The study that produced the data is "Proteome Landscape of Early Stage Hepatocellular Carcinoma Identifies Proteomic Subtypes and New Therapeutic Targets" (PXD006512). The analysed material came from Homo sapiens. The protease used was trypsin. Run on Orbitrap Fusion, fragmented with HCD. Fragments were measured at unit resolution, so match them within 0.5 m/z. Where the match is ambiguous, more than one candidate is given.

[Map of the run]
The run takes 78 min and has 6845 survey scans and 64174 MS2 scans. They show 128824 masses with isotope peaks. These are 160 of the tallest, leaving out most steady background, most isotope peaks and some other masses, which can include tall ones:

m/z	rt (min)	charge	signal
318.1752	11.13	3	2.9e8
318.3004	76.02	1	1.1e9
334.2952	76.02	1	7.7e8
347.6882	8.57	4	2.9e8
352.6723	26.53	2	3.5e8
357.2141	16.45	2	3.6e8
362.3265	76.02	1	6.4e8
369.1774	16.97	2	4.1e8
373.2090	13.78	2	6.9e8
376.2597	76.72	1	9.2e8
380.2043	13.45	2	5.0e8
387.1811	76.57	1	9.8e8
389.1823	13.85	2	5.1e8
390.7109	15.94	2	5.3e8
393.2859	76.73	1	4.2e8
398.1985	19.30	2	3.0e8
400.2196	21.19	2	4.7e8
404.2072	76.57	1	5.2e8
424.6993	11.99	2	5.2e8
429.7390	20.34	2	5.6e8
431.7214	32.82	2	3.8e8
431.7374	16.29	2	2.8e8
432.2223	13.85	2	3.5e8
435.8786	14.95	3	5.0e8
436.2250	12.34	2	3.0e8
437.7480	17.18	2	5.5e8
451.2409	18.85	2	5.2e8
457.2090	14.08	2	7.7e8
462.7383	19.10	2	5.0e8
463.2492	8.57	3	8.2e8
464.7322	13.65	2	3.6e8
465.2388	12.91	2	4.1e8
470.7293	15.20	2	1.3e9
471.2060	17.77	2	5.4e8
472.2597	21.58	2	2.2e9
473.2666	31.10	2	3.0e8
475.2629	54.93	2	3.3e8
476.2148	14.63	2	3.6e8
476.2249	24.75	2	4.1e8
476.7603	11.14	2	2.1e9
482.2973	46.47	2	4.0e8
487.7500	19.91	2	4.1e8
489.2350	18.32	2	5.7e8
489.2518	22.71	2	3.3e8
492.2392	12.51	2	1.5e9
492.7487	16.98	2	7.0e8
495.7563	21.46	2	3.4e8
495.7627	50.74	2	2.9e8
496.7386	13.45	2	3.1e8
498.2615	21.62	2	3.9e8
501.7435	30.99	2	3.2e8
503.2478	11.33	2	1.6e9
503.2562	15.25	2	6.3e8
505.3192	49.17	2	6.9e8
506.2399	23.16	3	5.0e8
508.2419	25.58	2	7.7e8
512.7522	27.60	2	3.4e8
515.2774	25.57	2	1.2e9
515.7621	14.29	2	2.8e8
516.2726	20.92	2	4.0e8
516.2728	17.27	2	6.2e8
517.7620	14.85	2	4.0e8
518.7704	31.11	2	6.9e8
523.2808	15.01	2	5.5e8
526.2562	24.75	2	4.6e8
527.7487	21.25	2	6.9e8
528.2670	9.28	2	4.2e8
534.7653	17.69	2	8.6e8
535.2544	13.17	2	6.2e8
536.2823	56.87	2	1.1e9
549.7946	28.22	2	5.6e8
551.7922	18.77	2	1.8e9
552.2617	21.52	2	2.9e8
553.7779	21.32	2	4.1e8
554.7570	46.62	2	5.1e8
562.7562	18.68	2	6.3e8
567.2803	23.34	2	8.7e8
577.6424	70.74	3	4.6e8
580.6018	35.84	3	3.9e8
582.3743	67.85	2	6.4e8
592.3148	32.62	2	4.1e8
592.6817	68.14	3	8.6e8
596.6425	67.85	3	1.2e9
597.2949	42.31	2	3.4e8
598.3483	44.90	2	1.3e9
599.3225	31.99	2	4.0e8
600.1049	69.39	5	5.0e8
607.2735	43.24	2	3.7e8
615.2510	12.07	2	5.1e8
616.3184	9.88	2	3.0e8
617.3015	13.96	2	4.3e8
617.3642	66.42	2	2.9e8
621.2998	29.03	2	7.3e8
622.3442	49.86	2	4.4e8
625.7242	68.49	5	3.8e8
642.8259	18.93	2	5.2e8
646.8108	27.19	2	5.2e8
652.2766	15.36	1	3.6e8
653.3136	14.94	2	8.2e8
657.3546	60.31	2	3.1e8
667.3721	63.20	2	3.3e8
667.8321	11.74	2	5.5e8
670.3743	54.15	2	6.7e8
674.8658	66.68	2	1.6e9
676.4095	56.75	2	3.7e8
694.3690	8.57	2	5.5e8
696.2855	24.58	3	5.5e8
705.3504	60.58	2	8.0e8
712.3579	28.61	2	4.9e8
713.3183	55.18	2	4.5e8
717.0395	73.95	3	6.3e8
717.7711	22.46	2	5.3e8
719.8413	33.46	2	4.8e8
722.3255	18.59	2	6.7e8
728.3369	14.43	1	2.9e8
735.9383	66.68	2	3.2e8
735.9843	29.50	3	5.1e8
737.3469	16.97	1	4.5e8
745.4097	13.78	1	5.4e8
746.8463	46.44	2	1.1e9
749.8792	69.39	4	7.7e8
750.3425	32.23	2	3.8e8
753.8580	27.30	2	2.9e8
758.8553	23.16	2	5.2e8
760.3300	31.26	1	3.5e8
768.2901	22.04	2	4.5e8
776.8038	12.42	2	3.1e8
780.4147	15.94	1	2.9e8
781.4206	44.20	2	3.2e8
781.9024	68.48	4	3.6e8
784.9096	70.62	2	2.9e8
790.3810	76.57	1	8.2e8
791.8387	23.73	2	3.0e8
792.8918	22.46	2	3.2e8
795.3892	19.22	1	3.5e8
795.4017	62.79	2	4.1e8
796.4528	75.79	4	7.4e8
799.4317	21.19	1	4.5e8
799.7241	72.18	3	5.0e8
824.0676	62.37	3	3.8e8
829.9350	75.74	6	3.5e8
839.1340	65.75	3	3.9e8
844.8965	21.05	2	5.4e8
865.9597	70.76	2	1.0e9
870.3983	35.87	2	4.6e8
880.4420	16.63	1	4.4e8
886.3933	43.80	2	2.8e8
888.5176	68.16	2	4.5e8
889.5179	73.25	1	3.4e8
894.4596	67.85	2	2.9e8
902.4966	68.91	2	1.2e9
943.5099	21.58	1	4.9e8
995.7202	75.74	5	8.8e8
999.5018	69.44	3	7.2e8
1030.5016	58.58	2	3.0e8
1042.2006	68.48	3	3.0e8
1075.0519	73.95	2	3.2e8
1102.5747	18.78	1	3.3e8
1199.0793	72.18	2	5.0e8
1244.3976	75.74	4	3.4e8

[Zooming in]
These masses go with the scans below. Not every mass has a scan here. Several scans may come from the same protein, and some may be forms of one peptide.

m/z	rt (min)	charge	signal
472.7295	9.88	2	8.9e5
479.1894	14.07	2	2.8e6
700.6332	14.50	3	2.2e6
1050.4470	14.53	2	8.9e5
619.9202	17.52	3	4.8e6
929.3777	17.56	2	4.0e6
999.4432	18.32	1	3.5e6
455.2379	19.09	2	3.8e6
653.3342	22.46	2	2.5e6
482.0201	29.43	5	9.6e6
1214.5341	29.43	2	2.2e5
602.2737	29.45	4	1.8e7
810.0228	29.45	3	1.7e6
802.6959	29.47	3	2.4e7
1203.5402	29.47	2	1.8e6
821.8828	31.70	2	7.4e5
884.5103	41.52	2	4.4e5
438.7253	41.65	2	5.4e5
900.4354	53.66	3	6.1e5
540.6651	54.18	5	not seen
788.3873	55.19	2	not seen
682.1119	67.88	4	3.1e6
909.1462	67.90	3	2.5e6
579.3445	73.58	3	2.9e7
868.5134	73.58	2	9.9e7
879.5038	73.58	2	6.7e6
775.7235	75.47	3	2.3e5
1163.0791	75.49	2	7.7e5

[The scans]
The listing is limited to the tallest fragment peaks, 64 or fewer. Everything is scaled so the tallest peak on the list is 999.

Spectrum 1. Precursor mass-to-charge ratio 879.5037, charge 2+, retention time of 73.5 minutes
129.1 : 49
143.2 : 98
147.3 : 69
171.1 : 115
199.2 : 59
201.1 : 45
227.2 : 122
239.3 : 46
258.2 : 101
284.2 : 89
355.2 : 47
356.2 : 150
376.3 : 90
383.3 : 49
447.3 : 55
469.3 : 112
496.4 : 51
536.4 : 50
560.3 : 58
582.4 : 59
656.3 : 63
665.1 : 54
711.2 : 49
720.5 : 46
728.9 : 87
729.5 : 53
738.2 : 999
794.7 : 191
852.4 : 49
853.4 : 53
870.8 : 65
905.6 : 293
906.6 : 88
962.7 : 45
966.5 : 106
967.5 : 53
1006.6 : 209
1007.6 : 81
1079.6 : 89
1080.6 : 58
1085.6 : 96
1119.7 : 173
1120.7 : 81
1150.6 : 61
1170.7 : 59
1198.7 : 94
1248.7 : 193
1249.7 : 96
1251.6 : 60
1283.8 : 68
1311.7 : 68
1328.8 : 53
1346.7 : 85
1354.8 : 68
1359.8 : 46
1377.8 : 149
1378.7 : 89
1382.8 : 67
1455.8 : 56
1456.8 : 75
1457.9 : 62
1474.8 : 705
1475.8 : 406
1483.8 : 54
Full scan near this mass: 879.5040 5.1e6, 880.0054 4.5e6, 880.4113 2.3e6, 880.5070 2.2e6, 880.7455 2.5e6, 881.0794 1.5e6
Peptide candidates: none found

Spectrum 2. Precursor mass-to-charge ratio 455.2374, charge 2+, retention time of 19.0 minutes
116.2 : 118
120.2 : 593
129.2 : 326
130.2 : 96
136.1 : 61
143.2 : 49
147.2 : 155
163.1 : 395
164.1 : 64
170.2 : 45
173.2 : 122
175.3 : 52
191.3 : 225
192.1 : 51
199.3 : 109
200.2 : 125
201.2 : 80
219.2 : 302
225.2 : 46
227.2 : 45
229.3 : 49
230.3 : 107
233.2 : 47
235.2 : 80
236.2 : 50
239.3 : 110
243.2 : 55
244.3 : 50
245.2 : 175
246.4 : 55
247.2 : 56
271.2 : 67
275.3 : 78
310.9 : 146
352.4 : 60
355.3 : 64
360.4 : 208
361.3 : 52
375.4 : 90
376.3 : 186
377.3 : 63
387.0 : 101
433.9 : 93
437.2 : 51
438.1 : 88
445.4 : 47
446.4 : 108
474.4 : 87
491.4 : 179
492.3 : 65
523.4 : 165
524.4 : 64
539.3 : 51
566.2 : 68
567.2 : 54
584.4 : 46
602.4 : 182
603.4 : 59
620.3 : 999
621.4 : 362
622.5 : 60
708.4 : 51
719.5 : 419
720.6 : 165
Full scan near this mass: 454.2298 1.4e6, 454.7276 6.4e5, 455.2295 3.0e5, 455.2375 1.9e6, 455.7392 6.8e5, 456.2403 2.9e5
Peptide candidates: none found

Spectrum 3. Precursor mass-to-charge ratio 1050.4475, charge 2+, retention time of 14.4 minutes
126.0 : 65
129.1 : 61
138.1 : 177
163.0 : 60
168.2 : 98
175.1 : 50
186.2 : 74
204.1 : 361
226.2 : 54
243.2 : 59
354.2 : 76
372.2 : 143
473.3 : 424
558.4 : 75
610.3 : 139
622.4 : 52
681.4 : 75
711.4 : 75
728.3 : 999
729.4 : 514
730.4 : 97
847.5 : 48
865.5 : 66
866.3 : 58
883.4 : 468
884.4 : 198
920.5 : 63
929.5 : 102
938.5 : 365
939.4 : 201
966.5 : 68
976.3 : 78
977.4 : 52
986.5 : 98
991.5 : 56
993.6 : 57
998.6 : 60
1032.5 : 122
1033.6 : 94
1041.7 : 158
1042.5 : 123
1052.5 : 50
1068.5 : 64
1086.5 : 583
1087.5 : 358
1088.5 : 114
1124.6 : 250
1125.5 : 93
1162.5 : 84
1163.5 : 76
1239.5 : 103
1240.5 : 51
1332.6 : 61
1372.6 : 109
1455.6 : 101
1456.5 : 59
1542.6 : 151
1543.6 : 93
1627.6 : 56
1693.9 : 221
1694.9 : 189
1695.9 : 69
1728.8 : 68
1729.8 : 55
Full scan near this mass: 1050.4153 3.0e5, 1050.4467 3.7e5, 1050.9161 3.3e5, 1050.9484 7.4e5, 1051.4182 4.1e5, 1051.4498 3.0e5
Peptide candidates:
  NKEWSSEDGEPC(cam)AHPNSR (confidence 99%)
Source protein: Phosphoenolpyruvate carboxykinase, cytosolic [GTP] (PCK1, P35558)
Ions assigned: 175.1: y1 | 473.3: y4 | 610.3: y5 | 681.4: y6 | 938.5: y8 | 1124.6: y10 | 1239.5: y11 | 1455.6: y13 | 728.3: y13^2 | 1542.6: y14 | 1728.8: y15 | 929.5: y16^2 | 993.6: y17^2 | 243.2: b2 | 372.2: b3 | 558.4: b4 | 976.3: b8 | 1162.5: b10 | 1627.6: b14 | 226.2: b2-17 | 354.2: b3-18 | 1041.7: p-18^2 | 939.4: y8+i | 977.4: b8+i | 1125.5: y10+i | 1163.5: b10+i | 1240.5: y11+i | 1456.5: y13+i | 1543.6: y14+i | 1729.8: y15+i

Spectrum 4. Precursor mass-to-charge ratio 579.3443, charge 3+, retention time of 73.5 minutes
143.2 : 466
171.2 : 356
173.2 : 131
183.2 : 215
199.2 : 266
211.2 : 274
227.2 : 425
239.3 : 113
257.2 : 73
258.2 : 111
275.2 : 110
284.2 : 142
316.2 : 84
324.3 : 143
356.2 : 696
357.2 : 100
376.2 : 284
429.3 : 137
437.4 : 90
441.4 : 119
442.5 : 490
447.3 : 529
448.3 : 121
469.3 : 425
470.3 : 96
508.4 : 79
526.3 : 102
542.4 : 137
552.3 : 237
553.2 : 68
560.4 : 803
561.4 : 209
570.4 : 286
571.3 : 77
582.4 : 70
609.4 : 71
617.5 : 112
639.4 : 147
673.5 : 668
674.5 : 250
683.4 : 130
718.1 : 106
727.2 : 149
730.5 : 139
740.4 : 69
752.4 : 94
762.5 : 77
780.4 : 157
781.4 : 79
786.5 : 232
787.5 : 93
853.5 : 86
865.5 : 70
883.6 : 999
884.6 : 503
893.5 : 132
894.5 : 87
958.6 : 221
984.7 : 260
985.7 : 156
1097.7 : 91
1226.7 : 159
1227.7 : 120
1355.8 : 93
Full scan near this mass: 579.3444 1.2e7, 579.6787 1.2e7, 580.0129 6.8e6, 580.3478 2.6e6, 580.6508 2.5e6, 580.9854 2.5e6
Peptide candidates:
  GLLPEELTPLILATQK (confidence 99%)
Source protein: Electron transfer flavoprotein subunit alpha, mitochondrial (ETFA, P13804)
Ions assigned: 275.2: y2 | 376.2: y3 | 447.3: y4 | 560.4: y5 | 673.5: y6 | 786.5: y7 | 883.6: y8 | 442.5: y8^2 | 984.7: y9 | 1097.7: y10 | 1226.7: y11 | 1355.8: y12 | 727.2: y13^2 | 171.2: b2 | 284.2: b3 | 639.4: b6 | 752.4: b7 | 853.5: b8 | 257.2: y2-18 | 258.2: y2-17 | 429.3: y4-18 | 542.4: y5-18 | 718.1: y13-18^2 | 143.2: a2 | 448.3: y4+i | 561.4: y5+i | 674.5: y6+i | 787.5: y7+i | 884.6: y8+i | 985.7: y9+i | 1227.7: y11+i

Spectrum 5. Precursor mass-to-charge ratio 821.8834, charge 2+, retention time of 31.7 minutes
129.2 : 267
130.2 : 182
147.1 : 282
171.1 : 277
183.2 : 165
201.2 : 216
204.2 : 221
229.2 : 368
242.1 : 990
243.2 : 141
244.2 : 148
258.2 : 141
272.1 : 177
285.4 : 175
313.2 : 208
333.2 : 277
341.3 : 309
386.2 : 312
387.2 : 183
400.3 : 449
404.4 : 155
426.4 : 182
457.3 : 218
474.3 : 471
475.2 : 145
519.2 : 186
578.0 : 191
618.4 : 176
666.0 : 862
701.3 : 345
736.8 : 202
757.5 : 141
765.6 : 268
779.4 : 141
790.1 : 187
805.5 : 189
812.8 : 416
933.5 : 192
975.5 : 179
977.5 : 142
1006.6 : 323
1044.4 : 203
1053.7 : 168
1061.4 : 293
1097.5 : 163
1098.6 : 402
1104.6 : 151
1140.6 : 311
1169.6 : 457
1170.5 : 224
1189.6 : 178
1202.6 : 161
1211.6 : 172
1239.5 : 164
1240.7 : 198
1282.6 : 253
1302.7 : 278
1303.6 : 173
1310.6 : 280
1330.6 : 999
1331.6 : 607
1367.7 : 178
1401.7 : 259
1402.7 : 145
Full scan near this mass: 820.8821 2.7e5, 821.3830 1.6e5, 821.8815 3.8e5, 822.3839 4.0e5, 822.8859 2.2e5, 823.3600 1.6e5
Peptide candidates:
  LGAAPEEESAYVAGEK plus a sodium ion in place of a proton (+21.982 Da), site not determined (confidence 90%)
Source protein: NSFL1 cofactor p47 (NSFL1C, Q9UNZ2)
Ions assigned: 147.1: y1 | 333.2: y3 | 404.4: y4 | 975.5: y9 | 1104.6: y10 | 1330.6: y12 | 666.0: y12^2 | 1401.7: y13 | 701.3: y13^2 | 736.8: y14^2 | 765.6: y15^2 | 171.1: b2 | 242.1: b3 | 313.2: b4 | 977.5: b10 | 1140.6: b11 | 1239.5: b12 | 1310.6: b13 | 1367.7: b14 | 129.2: y1-18 | 258.2: y2-18 | 386.2: y4-18 | 1282.6: a13 | 812.8: p-18^2 | 1331.6: y12+i | 1402.7: y13+i

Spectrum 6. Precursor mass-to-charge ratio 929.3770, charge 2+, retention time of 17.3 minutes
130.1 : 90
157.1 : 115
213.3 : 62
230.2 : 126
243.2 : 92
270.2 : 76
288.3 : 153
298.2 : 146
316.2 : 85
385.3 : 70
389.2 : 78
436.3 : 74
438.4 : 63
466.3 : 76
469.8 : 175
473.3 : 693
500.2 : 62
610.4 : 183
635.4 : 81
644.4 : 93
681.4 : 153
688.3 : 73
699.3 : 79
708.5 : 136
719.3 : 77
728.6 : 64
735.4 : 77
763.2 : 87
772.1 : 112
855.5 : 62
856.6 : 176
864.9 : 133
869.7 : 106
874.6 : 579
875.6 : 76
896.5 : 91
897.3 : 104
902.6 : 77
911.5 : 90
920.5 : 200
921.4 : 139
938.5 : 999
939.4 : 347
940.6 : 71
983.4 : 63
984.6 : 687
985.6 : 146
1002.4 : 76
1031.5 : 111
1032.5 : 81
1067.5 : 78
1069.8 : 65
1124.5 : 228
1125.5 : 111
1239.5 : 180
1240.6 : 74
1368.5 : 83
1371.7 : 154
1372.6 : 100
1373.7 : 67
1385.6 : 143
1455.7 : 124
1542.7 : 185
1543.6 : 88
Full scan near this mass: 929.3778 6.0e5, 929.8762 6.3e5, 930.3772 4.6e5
Relative to scan 3, this peptide measures about 242.14 Da lighter. Recurring here: scan 3's y5, y6, y8, y10, y11, y13, y13^2 and y14. Shifted by that mass: scan 3's b4 to 316.2 (b2 here), b14 to 1385.6 (b12 here).
Peptide candidates:
  EWSSEDGEPC(cam)AHPNSR (confidence 99%)
Source protein: Phosphoenolpyruvate carboxykinase, cytosolic [GTP] (PCK1, P35558)
Ions assigned: 473.3: y4 | 610.4: y5 | 681.4: y6 | 938.5: y8 | 469.8: y8^2 | 1067.5: y9 | 1124.5: y10 | 1239.5: y11 | 1368.5: y12 | 1455.7: y13 | 728.6: y13^2 | 1542.7: y14 | 772.1: y14^2 | 864.9: y15^2 | 316.2: b2 | 1385.6: b12 | 157.1: y1-18 | 719.3: y13-18^2 | 298.2: b2-18 | 385.3: b3-18 | 288.3: a2 | 939.4: y8+i | 1125.5: y10+i | 1240.6: y11+i | 1543.6: y14+i

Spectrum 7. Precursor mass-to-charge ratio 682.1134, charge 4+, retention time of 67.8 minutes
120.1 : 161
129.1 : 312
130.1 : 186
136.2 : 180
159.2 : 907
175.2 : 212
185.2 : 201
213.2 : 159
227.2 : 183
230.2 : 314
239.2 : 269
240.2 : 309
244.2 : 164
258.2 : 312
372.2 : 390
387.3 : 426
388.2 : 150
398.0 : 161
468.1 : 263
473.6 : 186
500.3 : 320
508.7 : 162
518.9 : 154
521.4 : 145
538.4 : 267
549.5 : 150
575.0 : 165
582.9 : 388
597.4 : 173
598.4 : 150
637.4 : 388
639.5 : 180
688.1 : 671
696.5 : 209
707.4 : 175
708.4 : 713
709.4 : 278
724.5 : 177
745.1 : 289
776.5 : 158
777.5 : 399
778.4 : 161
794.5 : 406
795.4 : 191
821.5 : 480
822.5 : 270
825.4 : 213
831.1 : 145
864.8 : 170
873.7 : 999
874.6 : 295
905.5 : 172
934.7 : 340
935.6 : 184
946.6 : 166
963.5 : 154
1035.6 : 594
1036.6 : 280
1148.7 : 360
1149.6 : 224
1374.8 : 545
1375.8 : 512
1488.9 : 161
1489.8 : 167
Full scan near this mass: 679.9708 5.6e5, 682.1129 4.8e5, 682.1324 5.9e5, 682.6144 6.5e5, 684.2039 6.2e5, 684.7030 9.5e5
Peptide candidates:
  QKPLVNNWPC(cam)NPELTLIAHLPDR (confidence 99%)
Source protein: Phosphoenolpyruvate carboxykinase, cytosolic [GTP] (PCK1, P35558)
Ions assigned: 175.2: y1 | 387.3: y3 | 500.3: y4 | 637.4: y5 | 708.4: y6 | 821.5: y7 | 934.7: y8 | 468.1: y8^2 | 1035.6: y9 | 1148.7: y10 | 575.0: y10^2 | 639.5: y11^2 | 1374.8: y12 | 688.1: y12^2 | 1488.9: y13 | 745.1: y13^2 | 825.4: y14^2 | 873.7: y15^2 | 582.9: y15^3 | 129.1: b2^2 | 794.5: b7 | 398.0: b7^2 | 239.2: b2-18 | 549.5: b5-17 | 776.5: b7-18 | 777.5: b7-17 | 963.5: b8-17 | 538.4: a5 | 159.2: immonium W | 388.2: y3+i | 709.4: y6+i | 778.4: b7-17+i | 795.4: b7+i | 822.5: y7+i | 935.6: y8+i | 1036.6: y9+i | 1149.6: y10+i | 1375.8: y12+i | 1489.8: y13+i

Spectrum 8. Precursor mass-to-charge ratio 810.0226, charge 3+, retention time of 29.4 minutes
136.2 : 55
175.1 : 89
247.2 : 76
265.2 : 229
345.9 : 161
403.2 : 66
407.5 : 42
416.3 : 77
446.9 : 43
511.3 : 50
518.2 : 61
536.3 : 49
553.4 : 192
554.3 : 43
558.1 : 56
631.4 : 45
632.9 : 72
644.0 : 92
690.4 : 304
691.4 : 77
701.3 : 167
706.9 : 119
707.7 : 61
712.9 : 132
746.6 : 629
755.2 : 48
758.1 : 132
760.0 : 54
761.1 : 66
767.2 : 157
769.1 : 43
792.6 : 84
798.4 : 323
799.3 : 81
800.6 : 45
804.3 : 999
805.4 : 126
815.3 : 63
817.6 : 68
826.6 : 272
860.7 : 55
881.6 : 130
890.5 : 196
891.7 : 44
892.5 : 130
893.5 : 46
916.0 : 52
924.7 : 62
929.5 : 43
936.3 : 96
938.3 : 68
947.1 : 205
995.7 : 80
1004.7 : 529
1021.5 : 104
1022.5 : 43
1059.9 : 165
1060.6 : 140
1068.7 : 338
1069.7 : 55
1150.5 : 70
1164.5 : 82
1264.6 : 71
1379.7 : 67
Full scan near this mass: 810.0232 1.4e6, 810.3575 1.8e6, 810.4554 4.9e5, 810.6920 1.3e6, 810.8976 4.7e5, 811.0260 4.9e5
Peptide candidates:
  EYQDLQHLDNEESDHHQLR with a sodium ion in place of a proton (+21.982 Da) (unlocalised) (confidence 90%)
Source protein: Asialoglycoprotein receptor 1 (ASGR1, P07306)
Ions assigned: 175.1: y1 | 416.3: y3 | 553.4: y4 | 690.4: y5 | 345.9: y5^2 | 805.4: y6 | 892.5: y7 | 446.9: y7^2 | 1021.5: y8 | 511.3: y8^2 | 1150.5: y9 | 1264.6: y10 | 632.9: y10^2 | 1379.7: y11 | 746.6: y12^2 | 815.3: y13^2 | 1004.7: y16^2 | 1068.7: y17^2 | 712.9: y17^3 | 767.2: y18^3 | 558.1: b4 | 936.3: b7 | 1164.5: b9 | 769.1: b12^2 | 536.3: y4-17 | 995.7: y16-18^2 | 760.0: b12-18^2 | 929.5: b15-18^2 | 265.2: a2 | 804.3: p-18^3 | 136.2: immonium Y | 554.3: y4+i | 691.4: y5+i | 893.5: y7+i | 1022.5: y8+i

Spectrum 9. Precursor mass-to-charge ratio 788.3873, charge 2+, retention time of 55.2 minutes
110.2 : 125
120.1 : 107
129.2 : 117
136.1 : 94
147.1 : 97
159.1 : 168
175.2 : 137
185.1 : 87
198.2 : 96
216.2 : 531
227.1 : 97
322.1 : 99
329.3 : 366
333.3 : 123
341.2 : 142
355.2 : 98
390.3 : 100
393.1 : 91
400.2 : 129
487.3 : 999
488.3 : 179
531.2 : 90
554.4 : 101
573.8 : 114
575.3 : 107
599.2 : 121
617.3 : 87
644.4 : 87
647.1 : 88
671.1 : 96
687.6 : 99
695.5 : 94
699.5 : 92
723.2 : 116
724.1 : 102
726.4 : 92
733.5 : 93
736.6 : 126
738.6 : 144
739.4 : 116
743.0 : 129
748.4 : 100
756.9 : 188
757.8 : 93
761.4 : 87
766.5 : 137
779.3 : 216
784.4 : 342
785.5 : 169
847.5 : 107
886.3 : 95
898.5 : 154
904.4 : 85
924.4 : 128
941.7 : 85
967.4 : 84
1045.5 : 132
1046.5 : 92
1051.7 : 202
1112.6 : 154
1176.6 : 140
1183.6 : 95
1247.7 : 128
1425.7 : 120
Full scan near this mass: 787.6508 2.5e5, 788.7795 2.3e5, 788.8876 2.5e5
Peptide candidates:
  TNLAMM(ox)NPSLPGWK (confidence 98%)
Source protein: Phosphoenolpyruvate carboxykinase, cytosolic [GTP] (PCK1, P35558)
Ions assigned: 147.1: y1 | 333.3: y2 | 390.3: y3 | 487.3: y4 | 784.4: y7 | 898.5: y8 | 1045.5: y9 | 1176.6: y10 | 1247.7: y11 | 216.2: b2 | 329.3: b3 | 400.2: b4 | 531.2: b5 | 129.2: y1-18 | 198.2: b2-18 | 159.1: immonium W | 488.3: y4+i | 785.5: y7+i | 1046.5: y9+i

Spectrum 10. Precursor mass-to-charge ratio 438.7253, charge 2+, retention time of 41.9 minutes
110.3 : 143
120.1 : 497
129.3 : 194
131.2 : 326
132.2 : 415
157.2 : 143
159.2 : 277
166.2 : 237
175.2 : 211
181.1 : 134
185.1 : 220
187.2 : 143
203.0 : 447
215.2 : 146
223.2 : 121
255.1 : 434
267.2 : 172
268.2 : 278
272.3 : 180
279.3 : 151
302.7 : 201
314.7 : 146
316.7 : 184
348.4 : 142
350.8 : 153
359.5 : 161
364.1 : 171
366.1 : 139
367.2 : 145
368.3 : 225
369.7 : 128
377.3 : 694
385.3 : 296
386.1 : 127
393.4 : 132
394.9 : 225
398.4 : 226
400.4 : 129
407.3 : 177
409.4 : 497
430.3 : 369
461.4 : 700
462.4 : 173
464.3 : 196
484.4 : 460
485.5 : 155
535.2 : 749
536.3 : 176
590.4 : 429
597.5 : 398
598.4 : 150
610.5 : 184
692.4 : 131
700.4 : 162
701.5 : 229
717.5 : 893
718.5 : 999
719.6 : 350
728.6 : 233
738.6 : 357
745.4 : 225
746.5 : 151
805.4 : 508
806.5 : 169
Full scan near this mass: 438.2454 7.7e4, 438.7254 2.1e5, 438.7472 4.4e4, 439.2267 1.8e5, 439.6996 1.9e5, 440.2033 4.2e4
Peptide candidates: unknown

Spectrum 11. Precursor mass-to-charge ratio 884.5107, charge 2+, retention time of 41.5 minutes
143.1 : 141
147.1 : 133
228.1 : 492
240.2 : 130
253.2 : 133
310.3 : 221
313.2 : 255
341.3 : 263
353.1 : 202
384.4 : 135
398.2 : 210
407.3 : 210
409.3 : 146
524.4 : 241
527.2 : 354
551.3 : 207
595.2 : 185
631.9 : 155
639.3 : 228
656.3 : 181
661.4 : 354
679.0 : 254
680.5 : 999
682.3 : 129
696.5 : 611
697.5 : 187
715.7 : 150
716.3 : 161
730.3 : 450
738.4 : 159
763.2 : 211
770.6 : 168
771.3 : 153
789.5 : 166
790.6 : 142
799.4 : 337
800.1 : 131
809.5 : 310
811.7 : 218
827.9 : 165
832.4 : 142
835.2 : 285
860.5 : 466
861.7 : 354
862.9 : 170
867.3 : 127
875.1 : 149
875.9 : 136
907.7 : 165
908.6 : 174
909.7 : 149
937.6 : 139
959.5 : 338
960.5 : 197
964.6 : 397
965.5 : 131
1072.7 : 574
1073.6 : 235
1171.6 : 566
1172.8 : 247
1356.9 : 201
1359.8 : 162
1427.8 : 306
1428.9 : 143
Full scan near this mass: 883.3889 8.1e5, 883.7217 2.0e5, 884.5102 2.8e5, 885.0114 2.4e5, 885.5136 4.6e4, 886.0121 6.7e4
Peptide candidates:
  VAGIAK(cam)VLVAQHDVYK (confidence 90%)
Source protein: Electron transfer flavoprotein subunit alpha, mitochondrial (ETFA, P13804)
Ions assigned: 147.1: y1 | 310.3: y2 | 409.3: y3 | 524.4: y4 | 661.4: y5 | 789.5: y6 | 860.5: y7 | 959.5: y8 | 1072.7: y9 | 1171.6: y10 | 1356.9: y11 | 679.0: y11^2 | 1427.8: y12 | 799.4: y14^2 | 835.2: y15^2 | 228.1: b3 | 341.3: b4 | 696.5: b7 | 809.5: b8 | 908.6: b9 | 1359.8: b13 | 680.5: b13^2 | 730.3: b14^2 | 811.7: b15^2 | 143.1: a2 | 313.2: a4 | 697.5: b7+i | 960.5: y8+i | 1073.6: y9+i | 1428.9: y12+i

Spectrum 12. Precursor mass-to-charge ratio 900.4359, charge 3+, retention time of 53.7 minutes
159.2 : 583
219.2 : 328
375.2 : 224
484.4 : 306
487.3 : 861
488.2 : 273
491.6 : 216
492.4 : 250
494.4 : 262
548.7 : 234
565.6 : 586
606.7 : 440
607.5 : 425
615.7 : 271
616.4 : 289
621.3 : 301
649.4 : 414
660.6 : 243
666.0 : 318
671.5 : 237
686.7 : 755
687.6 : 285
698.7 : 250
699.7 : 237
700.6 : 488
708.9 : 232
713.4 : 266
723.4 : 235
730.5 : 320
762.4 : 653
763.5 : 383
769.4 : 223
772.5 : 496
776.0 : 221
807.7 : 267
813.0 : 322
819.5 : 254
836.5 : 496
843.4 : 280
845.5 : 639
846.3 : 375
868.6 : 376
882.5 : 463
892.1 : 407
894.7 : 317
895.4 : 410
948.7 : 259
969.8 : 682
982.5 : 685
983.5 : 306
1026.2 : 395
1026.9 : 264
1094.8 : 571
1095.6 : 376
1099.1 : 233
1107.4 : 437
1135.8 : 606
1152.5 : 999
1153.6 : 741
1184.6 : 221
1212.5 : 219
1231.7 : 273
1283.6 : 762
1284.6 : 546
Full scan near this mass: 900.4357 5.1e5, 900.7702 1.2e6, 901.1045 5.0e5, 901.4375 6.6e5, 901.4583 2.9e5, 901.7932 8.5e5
Peptide candidates:
  FVQHHIGPVNTWMGLHDQN(deam)GPWK (confidence 98%)
Source protein: Asialoglycoprotein receptor 1 (ASGR1, P07306)
Ions assigned: 487.3: y4 | 730.5: y6 | 845.5: y7 | 982.5: y8 | 1095.6: y9 | 1152.5: y10 | 1283.6: y11 | 843.4: y14^2 | 969.8: y17^2 | 1026.2: y18^2 | 1094.8: y19^2 | 776.0: y20^3 | 375.2: b3 | 649.4: b5 | 762.4: b6 | 819.5: b7 | 565.6: b10^2 | 615.7: b11^2 | 708.9: b12^2 | 1107.4: b19^2 | 1135.8: b20^2 | 713.4: y6-17 | 494.4: b4-18 | 219.2: a2 | 894.7: p-18^3 | 159.2: immonium W | 488.2: y4+i | 763.5: b6+i | 983.5: y8+i | 1153.6: y10+i | 1284.6: y11+i

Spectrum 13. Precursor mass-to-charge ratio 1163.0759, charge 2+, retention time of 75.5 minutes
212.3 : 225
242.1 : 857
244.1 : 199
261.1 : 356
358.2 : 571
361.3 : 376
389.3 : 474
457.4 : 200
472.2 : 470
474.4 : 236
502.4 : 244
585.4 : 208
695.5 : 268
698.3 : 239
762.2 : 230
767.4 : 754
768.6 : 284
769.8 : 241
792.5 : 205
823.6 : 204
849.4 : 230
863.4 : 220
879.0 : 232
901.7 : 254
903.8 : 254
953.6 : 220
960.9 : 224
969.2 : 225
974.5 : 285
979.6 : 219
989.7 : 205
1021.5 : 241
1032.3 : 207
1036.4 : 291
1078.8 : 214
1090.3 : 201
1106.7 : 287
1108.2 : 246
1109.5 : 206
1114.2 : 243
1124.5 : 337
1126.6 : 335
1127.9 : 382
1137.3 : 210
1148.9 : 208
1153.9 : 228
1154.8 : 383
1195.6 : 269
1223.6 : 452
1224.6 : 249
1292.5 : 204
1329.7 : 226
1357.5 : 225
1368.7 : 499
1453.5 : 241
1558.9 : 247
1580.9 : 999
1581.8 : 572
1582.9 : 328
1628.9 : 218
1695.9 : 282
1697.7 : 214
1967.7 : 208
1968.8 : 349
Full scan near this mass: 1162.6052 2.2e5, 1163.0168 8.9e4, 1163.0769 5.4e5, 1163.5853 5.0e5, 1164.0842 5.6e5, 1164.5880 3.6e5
Peptide candidates:
  GLAFIQDPDGYWIEILNPNK with a sodium ion in place of a proton (+21.982 Da); the site is not settled (confidence 90%)
Source protein: Lactoylglutathione lyase (GLO1, Q04760)
Ions assigned: 261.1: y2 | 358.2: y3 | 472.2: y4 | 585.4: y5 | 698.3: y6 | 1126.6: y9 | 1580.9: y13 | 1695.9: y14 | 969.2: y16^2 | 242.1: b3 | 389.3: b4 | 502.4: b5 | 979.6: b9 | 1036.4: b10 | 1967.7: b17 | 244.1: y2-17 | 1109.5: y9-17 | 1329.7: y11-17 | 361.3: a4 | 474.4: a5 | 1153.9: p-18^2 | 1581.8: y13+i

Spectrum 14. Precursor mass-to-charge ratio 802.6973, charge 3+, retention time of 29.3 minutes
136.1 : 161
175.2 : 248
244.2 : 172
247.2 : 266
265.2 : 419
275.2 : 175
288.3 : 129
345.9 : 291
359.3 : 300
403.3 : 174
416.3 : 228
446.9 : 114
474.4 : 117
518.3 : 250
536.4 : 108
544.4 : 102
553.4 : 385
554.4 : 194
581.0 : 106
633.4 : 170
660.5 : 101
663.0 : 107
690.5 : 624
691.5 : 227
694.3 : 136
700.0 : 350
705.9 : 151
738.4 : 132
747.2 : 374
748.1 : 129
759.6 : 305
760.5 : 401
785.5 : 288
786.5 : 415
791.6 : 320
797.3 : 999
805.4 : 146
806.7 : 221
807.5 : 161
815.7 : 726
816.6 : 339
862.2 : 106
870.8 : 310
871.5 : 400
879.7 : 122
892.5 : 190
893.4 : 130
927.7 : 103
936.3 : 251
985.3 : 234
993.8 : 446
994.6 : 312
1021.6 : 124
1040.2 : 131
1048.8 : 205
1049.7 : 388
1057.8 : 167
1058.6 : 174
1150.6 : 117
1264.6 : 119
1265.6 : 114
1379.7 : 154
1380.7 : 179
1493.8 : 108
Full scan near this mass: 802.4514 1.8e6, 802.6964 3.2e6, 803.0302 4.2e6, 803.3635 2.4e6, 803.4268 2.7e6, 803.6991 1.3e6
Compared with scan 8, this peptide measures about 21.98 Da lighter. Shared peaks include scan 8's y6, y7, y7^2, y8, y9, y10, y11 and y13^2. Shifted by that mass, divided by the ion's charge: that scan's y16^2 to 993.8, y17^2 to 1057.8.
Peptide candidates:
  EYQDLQHLDNEESDHHQLR (confidence 99%)
Source protein: Asialoglycoprotein receptor 1 (ASGR1, P07306)
Ions assigned: 175.2: y1 | 288.3: y2 | 416.3: y3 | 553.4: y4 | 345.9: y5^2 | 805.4: y6 | 892.5: y7 | 446.9: y7^2 | 1021.6: y8 | 1150.6: y9 | 1264.6: y10 | 1379.7: y11 | 747.2: y12^2 | 815.7: y13^2 | 879.7: y14^2 | 936.3: y15^2 | 993.8: y16^2 | 663.0: y16^3 | 1057.8: y17^2 | 275.2: b2-18 | 518.3: b4-18 | 265.2: a2 | 403.3: b3-18 or y6^2 | 536.4: b4 or y4-17 | 690.5: y5 or y11^2 | 136.1: immonium Y | 893.4: y7+i | 1265.6: y10+i

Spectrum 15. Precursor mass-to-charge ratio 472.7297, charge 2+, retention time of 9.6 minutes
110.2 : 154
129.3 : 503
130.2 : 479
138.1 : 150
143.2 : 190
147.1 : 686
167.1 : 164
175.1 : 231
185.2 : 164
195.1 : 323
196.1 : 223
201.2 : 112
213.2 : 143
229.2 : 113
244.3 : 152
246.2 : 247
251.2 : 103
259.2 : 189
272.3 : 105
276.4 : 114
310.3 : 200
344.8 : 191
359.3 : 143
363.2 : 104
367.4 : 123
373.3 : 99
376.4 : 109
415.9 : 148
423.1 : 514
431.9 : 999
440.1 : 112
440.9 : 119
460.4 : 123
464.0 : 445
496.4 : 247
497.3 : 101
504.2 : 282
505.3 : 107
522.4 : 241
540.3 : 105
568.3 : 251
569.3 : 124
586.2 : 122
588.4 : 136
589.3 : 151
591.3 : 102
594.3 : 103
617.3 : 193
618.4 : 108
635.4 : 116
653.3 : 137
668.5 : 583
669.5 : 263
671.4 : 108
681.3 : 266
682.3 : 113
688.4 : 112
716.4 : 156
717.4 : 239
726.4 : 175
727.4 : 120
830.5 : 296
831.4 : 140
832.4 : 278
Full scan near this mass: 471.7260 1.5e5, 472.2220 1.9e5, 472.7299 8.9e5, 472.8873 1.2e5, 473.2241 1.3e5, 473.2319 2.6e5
Peptide candidates: no peptide assigned

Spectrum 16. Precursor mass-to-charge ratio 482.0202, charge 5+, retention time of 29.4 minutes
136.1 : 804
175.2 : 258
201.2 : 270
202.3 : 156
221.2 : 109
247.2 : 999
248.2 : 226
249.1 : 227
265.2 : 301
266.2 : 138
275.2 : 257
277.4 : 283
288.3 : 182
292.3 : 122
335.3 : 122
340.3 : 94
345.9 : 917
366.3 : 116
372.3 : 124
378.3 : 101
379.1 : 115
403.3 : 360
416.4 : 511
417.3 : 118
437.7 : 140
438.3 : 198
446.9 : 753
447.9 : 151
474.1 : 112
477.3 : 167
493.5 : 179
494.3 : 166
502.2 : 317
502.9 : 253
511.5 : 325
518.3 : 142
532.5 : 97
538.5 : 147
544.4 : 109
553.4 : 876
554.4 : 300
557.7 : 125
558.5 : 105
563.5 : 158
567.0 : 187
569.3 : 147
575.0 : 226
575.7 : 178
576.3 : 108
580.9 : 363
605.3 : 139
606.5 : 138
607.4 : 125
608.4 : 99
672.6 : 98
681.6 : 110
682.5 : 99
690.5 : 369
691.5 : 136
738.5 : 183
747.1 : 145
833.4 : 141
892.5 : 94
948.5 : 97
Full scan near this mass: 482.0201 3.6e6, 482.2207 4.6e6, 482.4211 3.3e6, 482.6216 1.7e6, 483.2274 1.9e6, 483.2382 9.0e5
Same neutral mass as scan 14, in a different charge state and at about the same time. Recurring here: that scan's y1, y2, y3, y4, y5^2, y7, y7^2 and y12^2.
Peptide candidates:
  EYQDLQHLDNEESDHHQLR (confidence 99%)
Source protein: Asialoglycoprotein receptor 1 (ASGR1, P07306)
Ions assigned: 175.2: y1 | 288.3: y2 | 416.4: y3 | 553.4: y4 | 277.4: y4^2 | 690.5: y5 | 345.9: y5^2 | 892.5: y7 | 446.9: y7^2 | 511.5: y8^2 | 747.1: y12^2 | 275.2: b2-18 | 265.2: a2 | 403.3: y6^2 or b3-18 | 136.1: immonium Y | 417.3: y3+i | 554.4: y4+i | 691.5: y5+i

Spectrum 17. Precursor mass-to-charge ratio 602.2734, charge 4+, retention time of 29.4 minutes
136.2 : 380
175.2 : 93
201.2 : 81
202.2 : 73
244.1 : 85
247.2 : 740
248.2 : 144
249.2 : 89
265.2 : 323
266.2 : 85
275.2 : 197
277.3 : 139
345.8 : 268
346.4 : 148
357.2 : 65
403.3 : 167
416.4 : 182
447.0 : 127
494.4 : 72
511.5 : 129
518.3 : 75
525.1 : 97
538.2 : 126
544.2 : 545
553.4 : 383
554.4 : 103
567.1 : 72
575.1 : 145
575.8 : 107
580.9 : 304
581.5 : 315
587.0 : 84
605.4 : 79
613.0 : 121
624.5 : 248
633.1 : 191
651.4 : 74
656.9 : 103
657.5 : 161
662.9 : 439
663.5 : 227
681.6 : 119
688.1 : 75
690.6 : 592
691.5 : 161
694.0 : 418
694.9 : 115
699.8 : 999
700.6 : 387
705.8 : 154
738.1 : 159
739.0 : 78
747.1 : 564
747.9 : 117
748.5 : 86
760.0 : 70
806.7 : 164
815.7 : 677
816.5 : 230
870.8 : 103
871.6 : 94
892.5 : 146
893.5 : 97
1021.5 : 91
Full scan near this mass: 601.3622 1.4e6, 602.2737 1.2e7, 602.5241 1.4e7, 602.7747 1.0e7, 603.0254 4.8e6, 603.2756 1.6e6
Same neutral mass as scan 16, at another charge and at about the same time. Shared peaks include that scan's y3, y4, y4^2, y5^2, y7, y7^2, y8^2 and y12^2.
Peptide candidates:
  EYQDLQHLDNEESDHHQLR (confidence 99%)
Source protein: Asialoglycoprotein receptor 1 (ASGR1, P07306)
Ions assigned: 175.2: y1 | 416.4: y3 | 553.4: y4 | 277.3: y4^2 | 345.8: y5^2 | 892.5: y7 | 447.0: y7^2 | 1021.5: y8 | 511.5: y8^2 | 575.8: y9^2 | 633.1: y10^2 | 747.1: y12^2 | 815.7: y13^2 | 544.2: y13^3 | 587.0: y14^3 | 662.9: y16^3 | 760.0: y18^3 | 567.1: y9-18^2 | 738.1: y12-18^2 | 275.2: b2-18 | 518.3: b4-18 | 265.2: a2 | 403.3: b3-18 or y6^2 | 690.6: y5 or y11^2 | 136.2: immonium Y | 554.4: y4+i | 893.5: y7+i

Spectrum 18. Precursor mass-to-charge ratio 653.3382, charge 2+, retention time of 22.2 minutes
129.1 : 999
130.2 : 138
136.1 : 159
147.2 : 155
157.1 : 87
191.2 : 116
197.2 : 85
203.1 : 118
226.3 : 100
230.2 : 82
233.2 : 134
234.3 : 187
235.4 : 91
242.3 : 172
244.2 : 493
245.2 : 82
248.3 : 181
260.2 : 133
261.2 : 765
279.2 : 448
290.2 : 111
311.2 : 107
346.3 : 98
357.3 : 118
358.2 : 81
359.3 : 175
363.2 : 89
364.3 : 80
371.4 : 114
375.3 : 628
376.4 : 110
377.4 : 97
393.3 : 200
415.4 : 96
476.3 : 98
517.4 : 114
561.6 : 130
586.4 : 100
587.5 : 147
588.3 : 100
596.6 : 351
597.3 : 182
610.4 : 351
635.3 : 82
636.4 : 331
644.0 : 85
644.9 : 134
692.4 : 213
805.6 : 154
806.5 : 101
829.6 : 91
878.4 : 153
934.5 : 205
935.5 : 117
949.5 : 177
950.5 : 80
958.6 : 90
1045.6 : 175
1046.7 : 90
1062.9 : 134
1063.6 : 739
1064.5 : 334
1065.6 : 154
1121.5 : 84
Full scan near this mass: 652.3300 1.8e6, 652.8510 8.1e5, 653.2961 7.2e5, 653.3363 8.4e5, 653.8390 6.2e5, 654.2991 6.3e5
Peptide candidates:
  LAYEDKNDIPK (confidence 99%)
Source protein: Lactoylglutathione lyase (GLO1, Q04760)
Ions assigned: 147.2: y1 | 244.2: y2 | 357.3: y3 | 586.4: y5 | 829.6: y7 | 415.4: y7^2 | 958.6: y8 | 1121.5: y9 | 561.6: y9^2 | 949.5: b8 | 129.1: y1-18 | 226.3: y2-18 | 1045.6: b9-17 | 157.1: a2 | 136.1: immonium Y | 950.5: b8+i | 1046.7: b9-17+i

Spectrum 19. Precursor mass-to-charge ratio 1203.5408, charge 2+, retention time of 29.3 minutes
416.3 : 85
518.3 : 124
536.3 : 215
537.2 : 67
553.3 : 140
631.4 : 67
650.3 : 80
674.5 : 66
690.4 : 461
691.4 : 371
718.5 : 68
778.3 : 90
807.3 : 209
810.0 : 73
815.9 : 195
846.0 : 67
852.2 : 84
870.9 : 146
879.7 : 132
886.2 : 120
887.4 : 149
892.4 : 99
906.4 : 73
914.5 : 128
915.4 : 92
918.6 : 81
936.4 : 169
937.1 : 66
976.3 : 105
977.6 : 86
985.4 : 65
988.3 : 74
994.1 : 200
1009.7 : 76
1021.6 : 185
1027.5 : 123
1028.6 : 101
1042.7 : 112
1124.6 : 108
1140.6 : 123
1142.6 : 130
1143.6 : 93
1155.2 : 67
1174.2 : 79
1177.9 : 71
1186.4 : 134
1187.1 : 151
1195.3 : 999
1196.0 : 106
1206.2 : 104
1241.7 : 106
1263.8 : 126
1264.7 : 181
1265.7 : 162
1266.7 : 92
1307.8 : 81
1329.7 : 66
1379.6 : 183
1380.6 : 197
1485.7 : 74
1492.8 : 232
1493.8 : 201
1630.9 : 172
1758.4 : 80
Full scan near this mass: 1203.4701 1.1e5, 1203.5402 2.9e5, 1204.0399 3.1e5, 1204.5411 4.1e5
Same neutral mass as scan 16, in a different charge state and at about the same time. The peaks in common include scan 16's y3, y4, y5 and y7.
Peptide candidates:
  EYQDLQHLDNEESDHHQLR (confidence 99%)
Source protein: Asialoglycoprotein receptor 1 (ASGR1, P07306)
Ions assigned: 416.3: y3 | 553.3: y4 | 690.4: y5 | 892.4: y7 | 1021.6: y8 | 1264.7: y10 | 1379.6: y11 | 1492.8: y12 | 879.7: y14^2 | 536.3: b4 | 914.5: b7 | 1027.5: b8 | 1142.6: b9 | 518.3: b4-18 | 631.4: b5-18 | 1009.7: b8-18 | 1124.6: b9-18 | 537.2: b4+i | 915.4: b7+i | 1028.6: b8+i | 1143.6: b9+i | 1265.7: y10+i | 1380.6: y11+i | 1493.8: y12+i

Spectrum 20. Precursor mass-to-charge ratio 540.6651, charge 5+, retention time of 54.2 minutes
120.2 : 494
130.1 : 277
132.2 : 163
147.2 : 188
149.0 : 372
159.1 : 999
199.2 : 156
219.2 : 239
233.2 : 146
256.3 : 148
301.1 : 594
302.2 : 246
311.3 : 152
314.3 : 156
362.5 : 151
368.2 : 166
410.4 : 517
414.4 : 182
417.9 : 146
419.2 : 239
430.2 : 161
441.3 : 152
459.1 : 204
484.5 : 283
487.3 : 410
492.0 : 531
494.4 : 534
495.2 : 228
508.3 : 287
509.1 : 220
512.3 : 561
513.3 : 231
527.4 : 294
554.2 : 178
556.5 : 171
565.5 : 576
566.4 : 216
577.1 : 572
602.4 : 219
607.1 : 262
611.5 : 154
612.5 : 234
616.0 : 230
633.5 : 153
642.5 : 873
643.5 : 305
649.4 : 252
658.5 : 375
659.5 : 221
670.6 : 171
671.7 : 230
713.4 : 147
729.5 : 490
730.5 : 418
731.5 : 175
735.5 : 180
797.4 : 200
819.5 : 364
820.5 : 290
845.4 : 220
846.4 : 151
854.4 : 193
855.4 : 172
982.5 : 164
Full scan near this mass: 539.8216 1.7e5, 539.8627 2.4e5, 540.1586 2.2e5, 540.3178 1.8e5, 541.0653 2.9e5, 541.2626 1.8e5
The same neutral mass as scan 12, in a different charge state. Recurring here: that scan's b5, b7, b10^2, b11^2, y4, y7 and y8.
Peptide candidates:
  FVQHHIGPVNTWMGLHDQN(deam)GPWK (confidence 98%)
Source protein: Asialoglycoprotein receptor 1 (ASGR1, P07306)
Ions assigned: 147.2: y1 | 430.2: y3 | 487.3: y4 | 602.4: y5 | 845.4: y7 | 982.5: y8 | 492.0: y8^2 | 577.1: y10^2 | 642.5: y11^2 | 735.5: y12^2 | 512.3: b4 | 649.4: b5 | 819.5: b7 | 410.4: b7^2 | 565.5: b10^2 | 616.0: b11^2 | 130.1: y1-17 | 713.4: y6-17 | 219.2: a2 | 120.2: immonium F | 159.1: immonium W | 513.3: b4+i | 846.4: y7+i

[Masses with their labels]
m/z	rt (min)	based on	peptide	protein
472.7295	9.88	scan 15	no label	-
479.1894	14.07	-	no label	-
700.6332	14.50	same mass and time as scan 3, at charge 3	NKEWSSEDGEPC(cam)AHPNSR	PCK1
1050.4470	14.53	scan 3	NKEWSSEDGEPC(cam)AHPNSR	PCK1
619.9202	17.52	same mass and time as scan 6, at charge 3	EWSSEDGEPC(cam)AHPNSR	PCK1
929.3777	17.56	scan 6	EWSSEDGEPC(cam)AHPNSR	PCK1
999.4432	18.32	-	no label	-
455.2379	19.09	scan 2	no label	-
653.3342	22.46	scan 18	LAYEDKNDIPK	GLO1
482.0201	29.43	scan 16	EYQDLQHLDNEESDHHQLR	ASGR1
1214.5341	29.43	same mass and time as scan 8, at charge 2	EYQDLQHLDNEESDHHQLR, carrying a sodium ion in place of a proton (+21.982 Da) at an undetermined site	ASGR1
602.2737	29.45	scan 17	EYQDLQHLDNEESDHHQLR	ASGR1
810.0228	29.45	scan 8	EYQDLQHLDNEESDHHQLR + a sodium ion in place of a proton (+21.982 Da) (site open)	ASGR1
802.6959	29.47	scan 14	EYQDLQHLDNEESDHHQLR	ASGR1
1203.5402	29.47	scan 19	EYQDLQHLDNEESDHHQLR	ASGR1
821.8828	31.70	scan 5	LGAAPEEESAYVAGEK + a sodium ion in place of a proton (+21.982 Da) (site open)	NSFL1C
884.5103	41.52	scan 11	VAGIAK(cam)VLVAQHDVYK	ETFA
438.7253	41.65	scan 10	no label	-
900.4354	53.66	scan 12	FVQHHIGPVNTWMGLHDQN(deam)GPWK	ASGR1
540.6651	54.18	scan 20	FVQHHIGPVNTWMGLHDQN(deam)GPWK	ASGR1
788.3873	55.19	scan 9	TNLAMM(ox)NPSLPGWK	PCK1
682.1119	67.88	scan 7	QKPLVNNWPC(cam)NPELTLIAHLPDR	PCK1
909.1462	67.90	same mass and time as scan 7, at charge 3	QKPLVNNWPC(cam)NPELTLIAHLPDR	PCK1
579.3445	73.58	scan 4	GLLPEELTPLILATQK	ETFA
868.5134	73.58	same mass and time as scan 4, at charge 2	GLLPEELTPLILATQK	ETFA
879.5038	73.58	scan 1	no label	-
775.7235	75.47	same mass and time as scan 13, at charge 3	GLAFIQDPDGYWIEILNPNK + a sodium ion in place of a proton (+21.982 Da) (site open)	GLO1
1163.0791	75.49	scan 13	GLAFIQDPDGYWIEILNPNK with a sodium ion in place of a proton (+21.982 Da); the site is not settled	GLO1

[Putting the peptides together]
- Scans 3, 6, 7 and 9: 4 peptides of Phosphoenolpyruvate carboxykinase, cytosolic [GTP] (PCK1, P35558). These scans cover residues 203-225, 291-304 and 388-405 of its 622 residues.
- Scans 4 and 11: 2 peptides of Electron transfer flavoprotein subunit alpha, mitochondrial (ETFA, P13804). These scans cover residues 70-101 of its 333 residues.
- Scans 8, 12, 14, 16, 17, 19 and 20: 2 peptides of Asialoglycoprotein receptor 1 (ASGR1, P07306). These scans cover residues 4-22 and 200-222 of its 291 residues.
- Scans 13 and 18: 2 peptides of Lactoylglutathione lyase (GLO1, Q04760). These scans cover residues 73-83 and 160-179 of its 184 residues.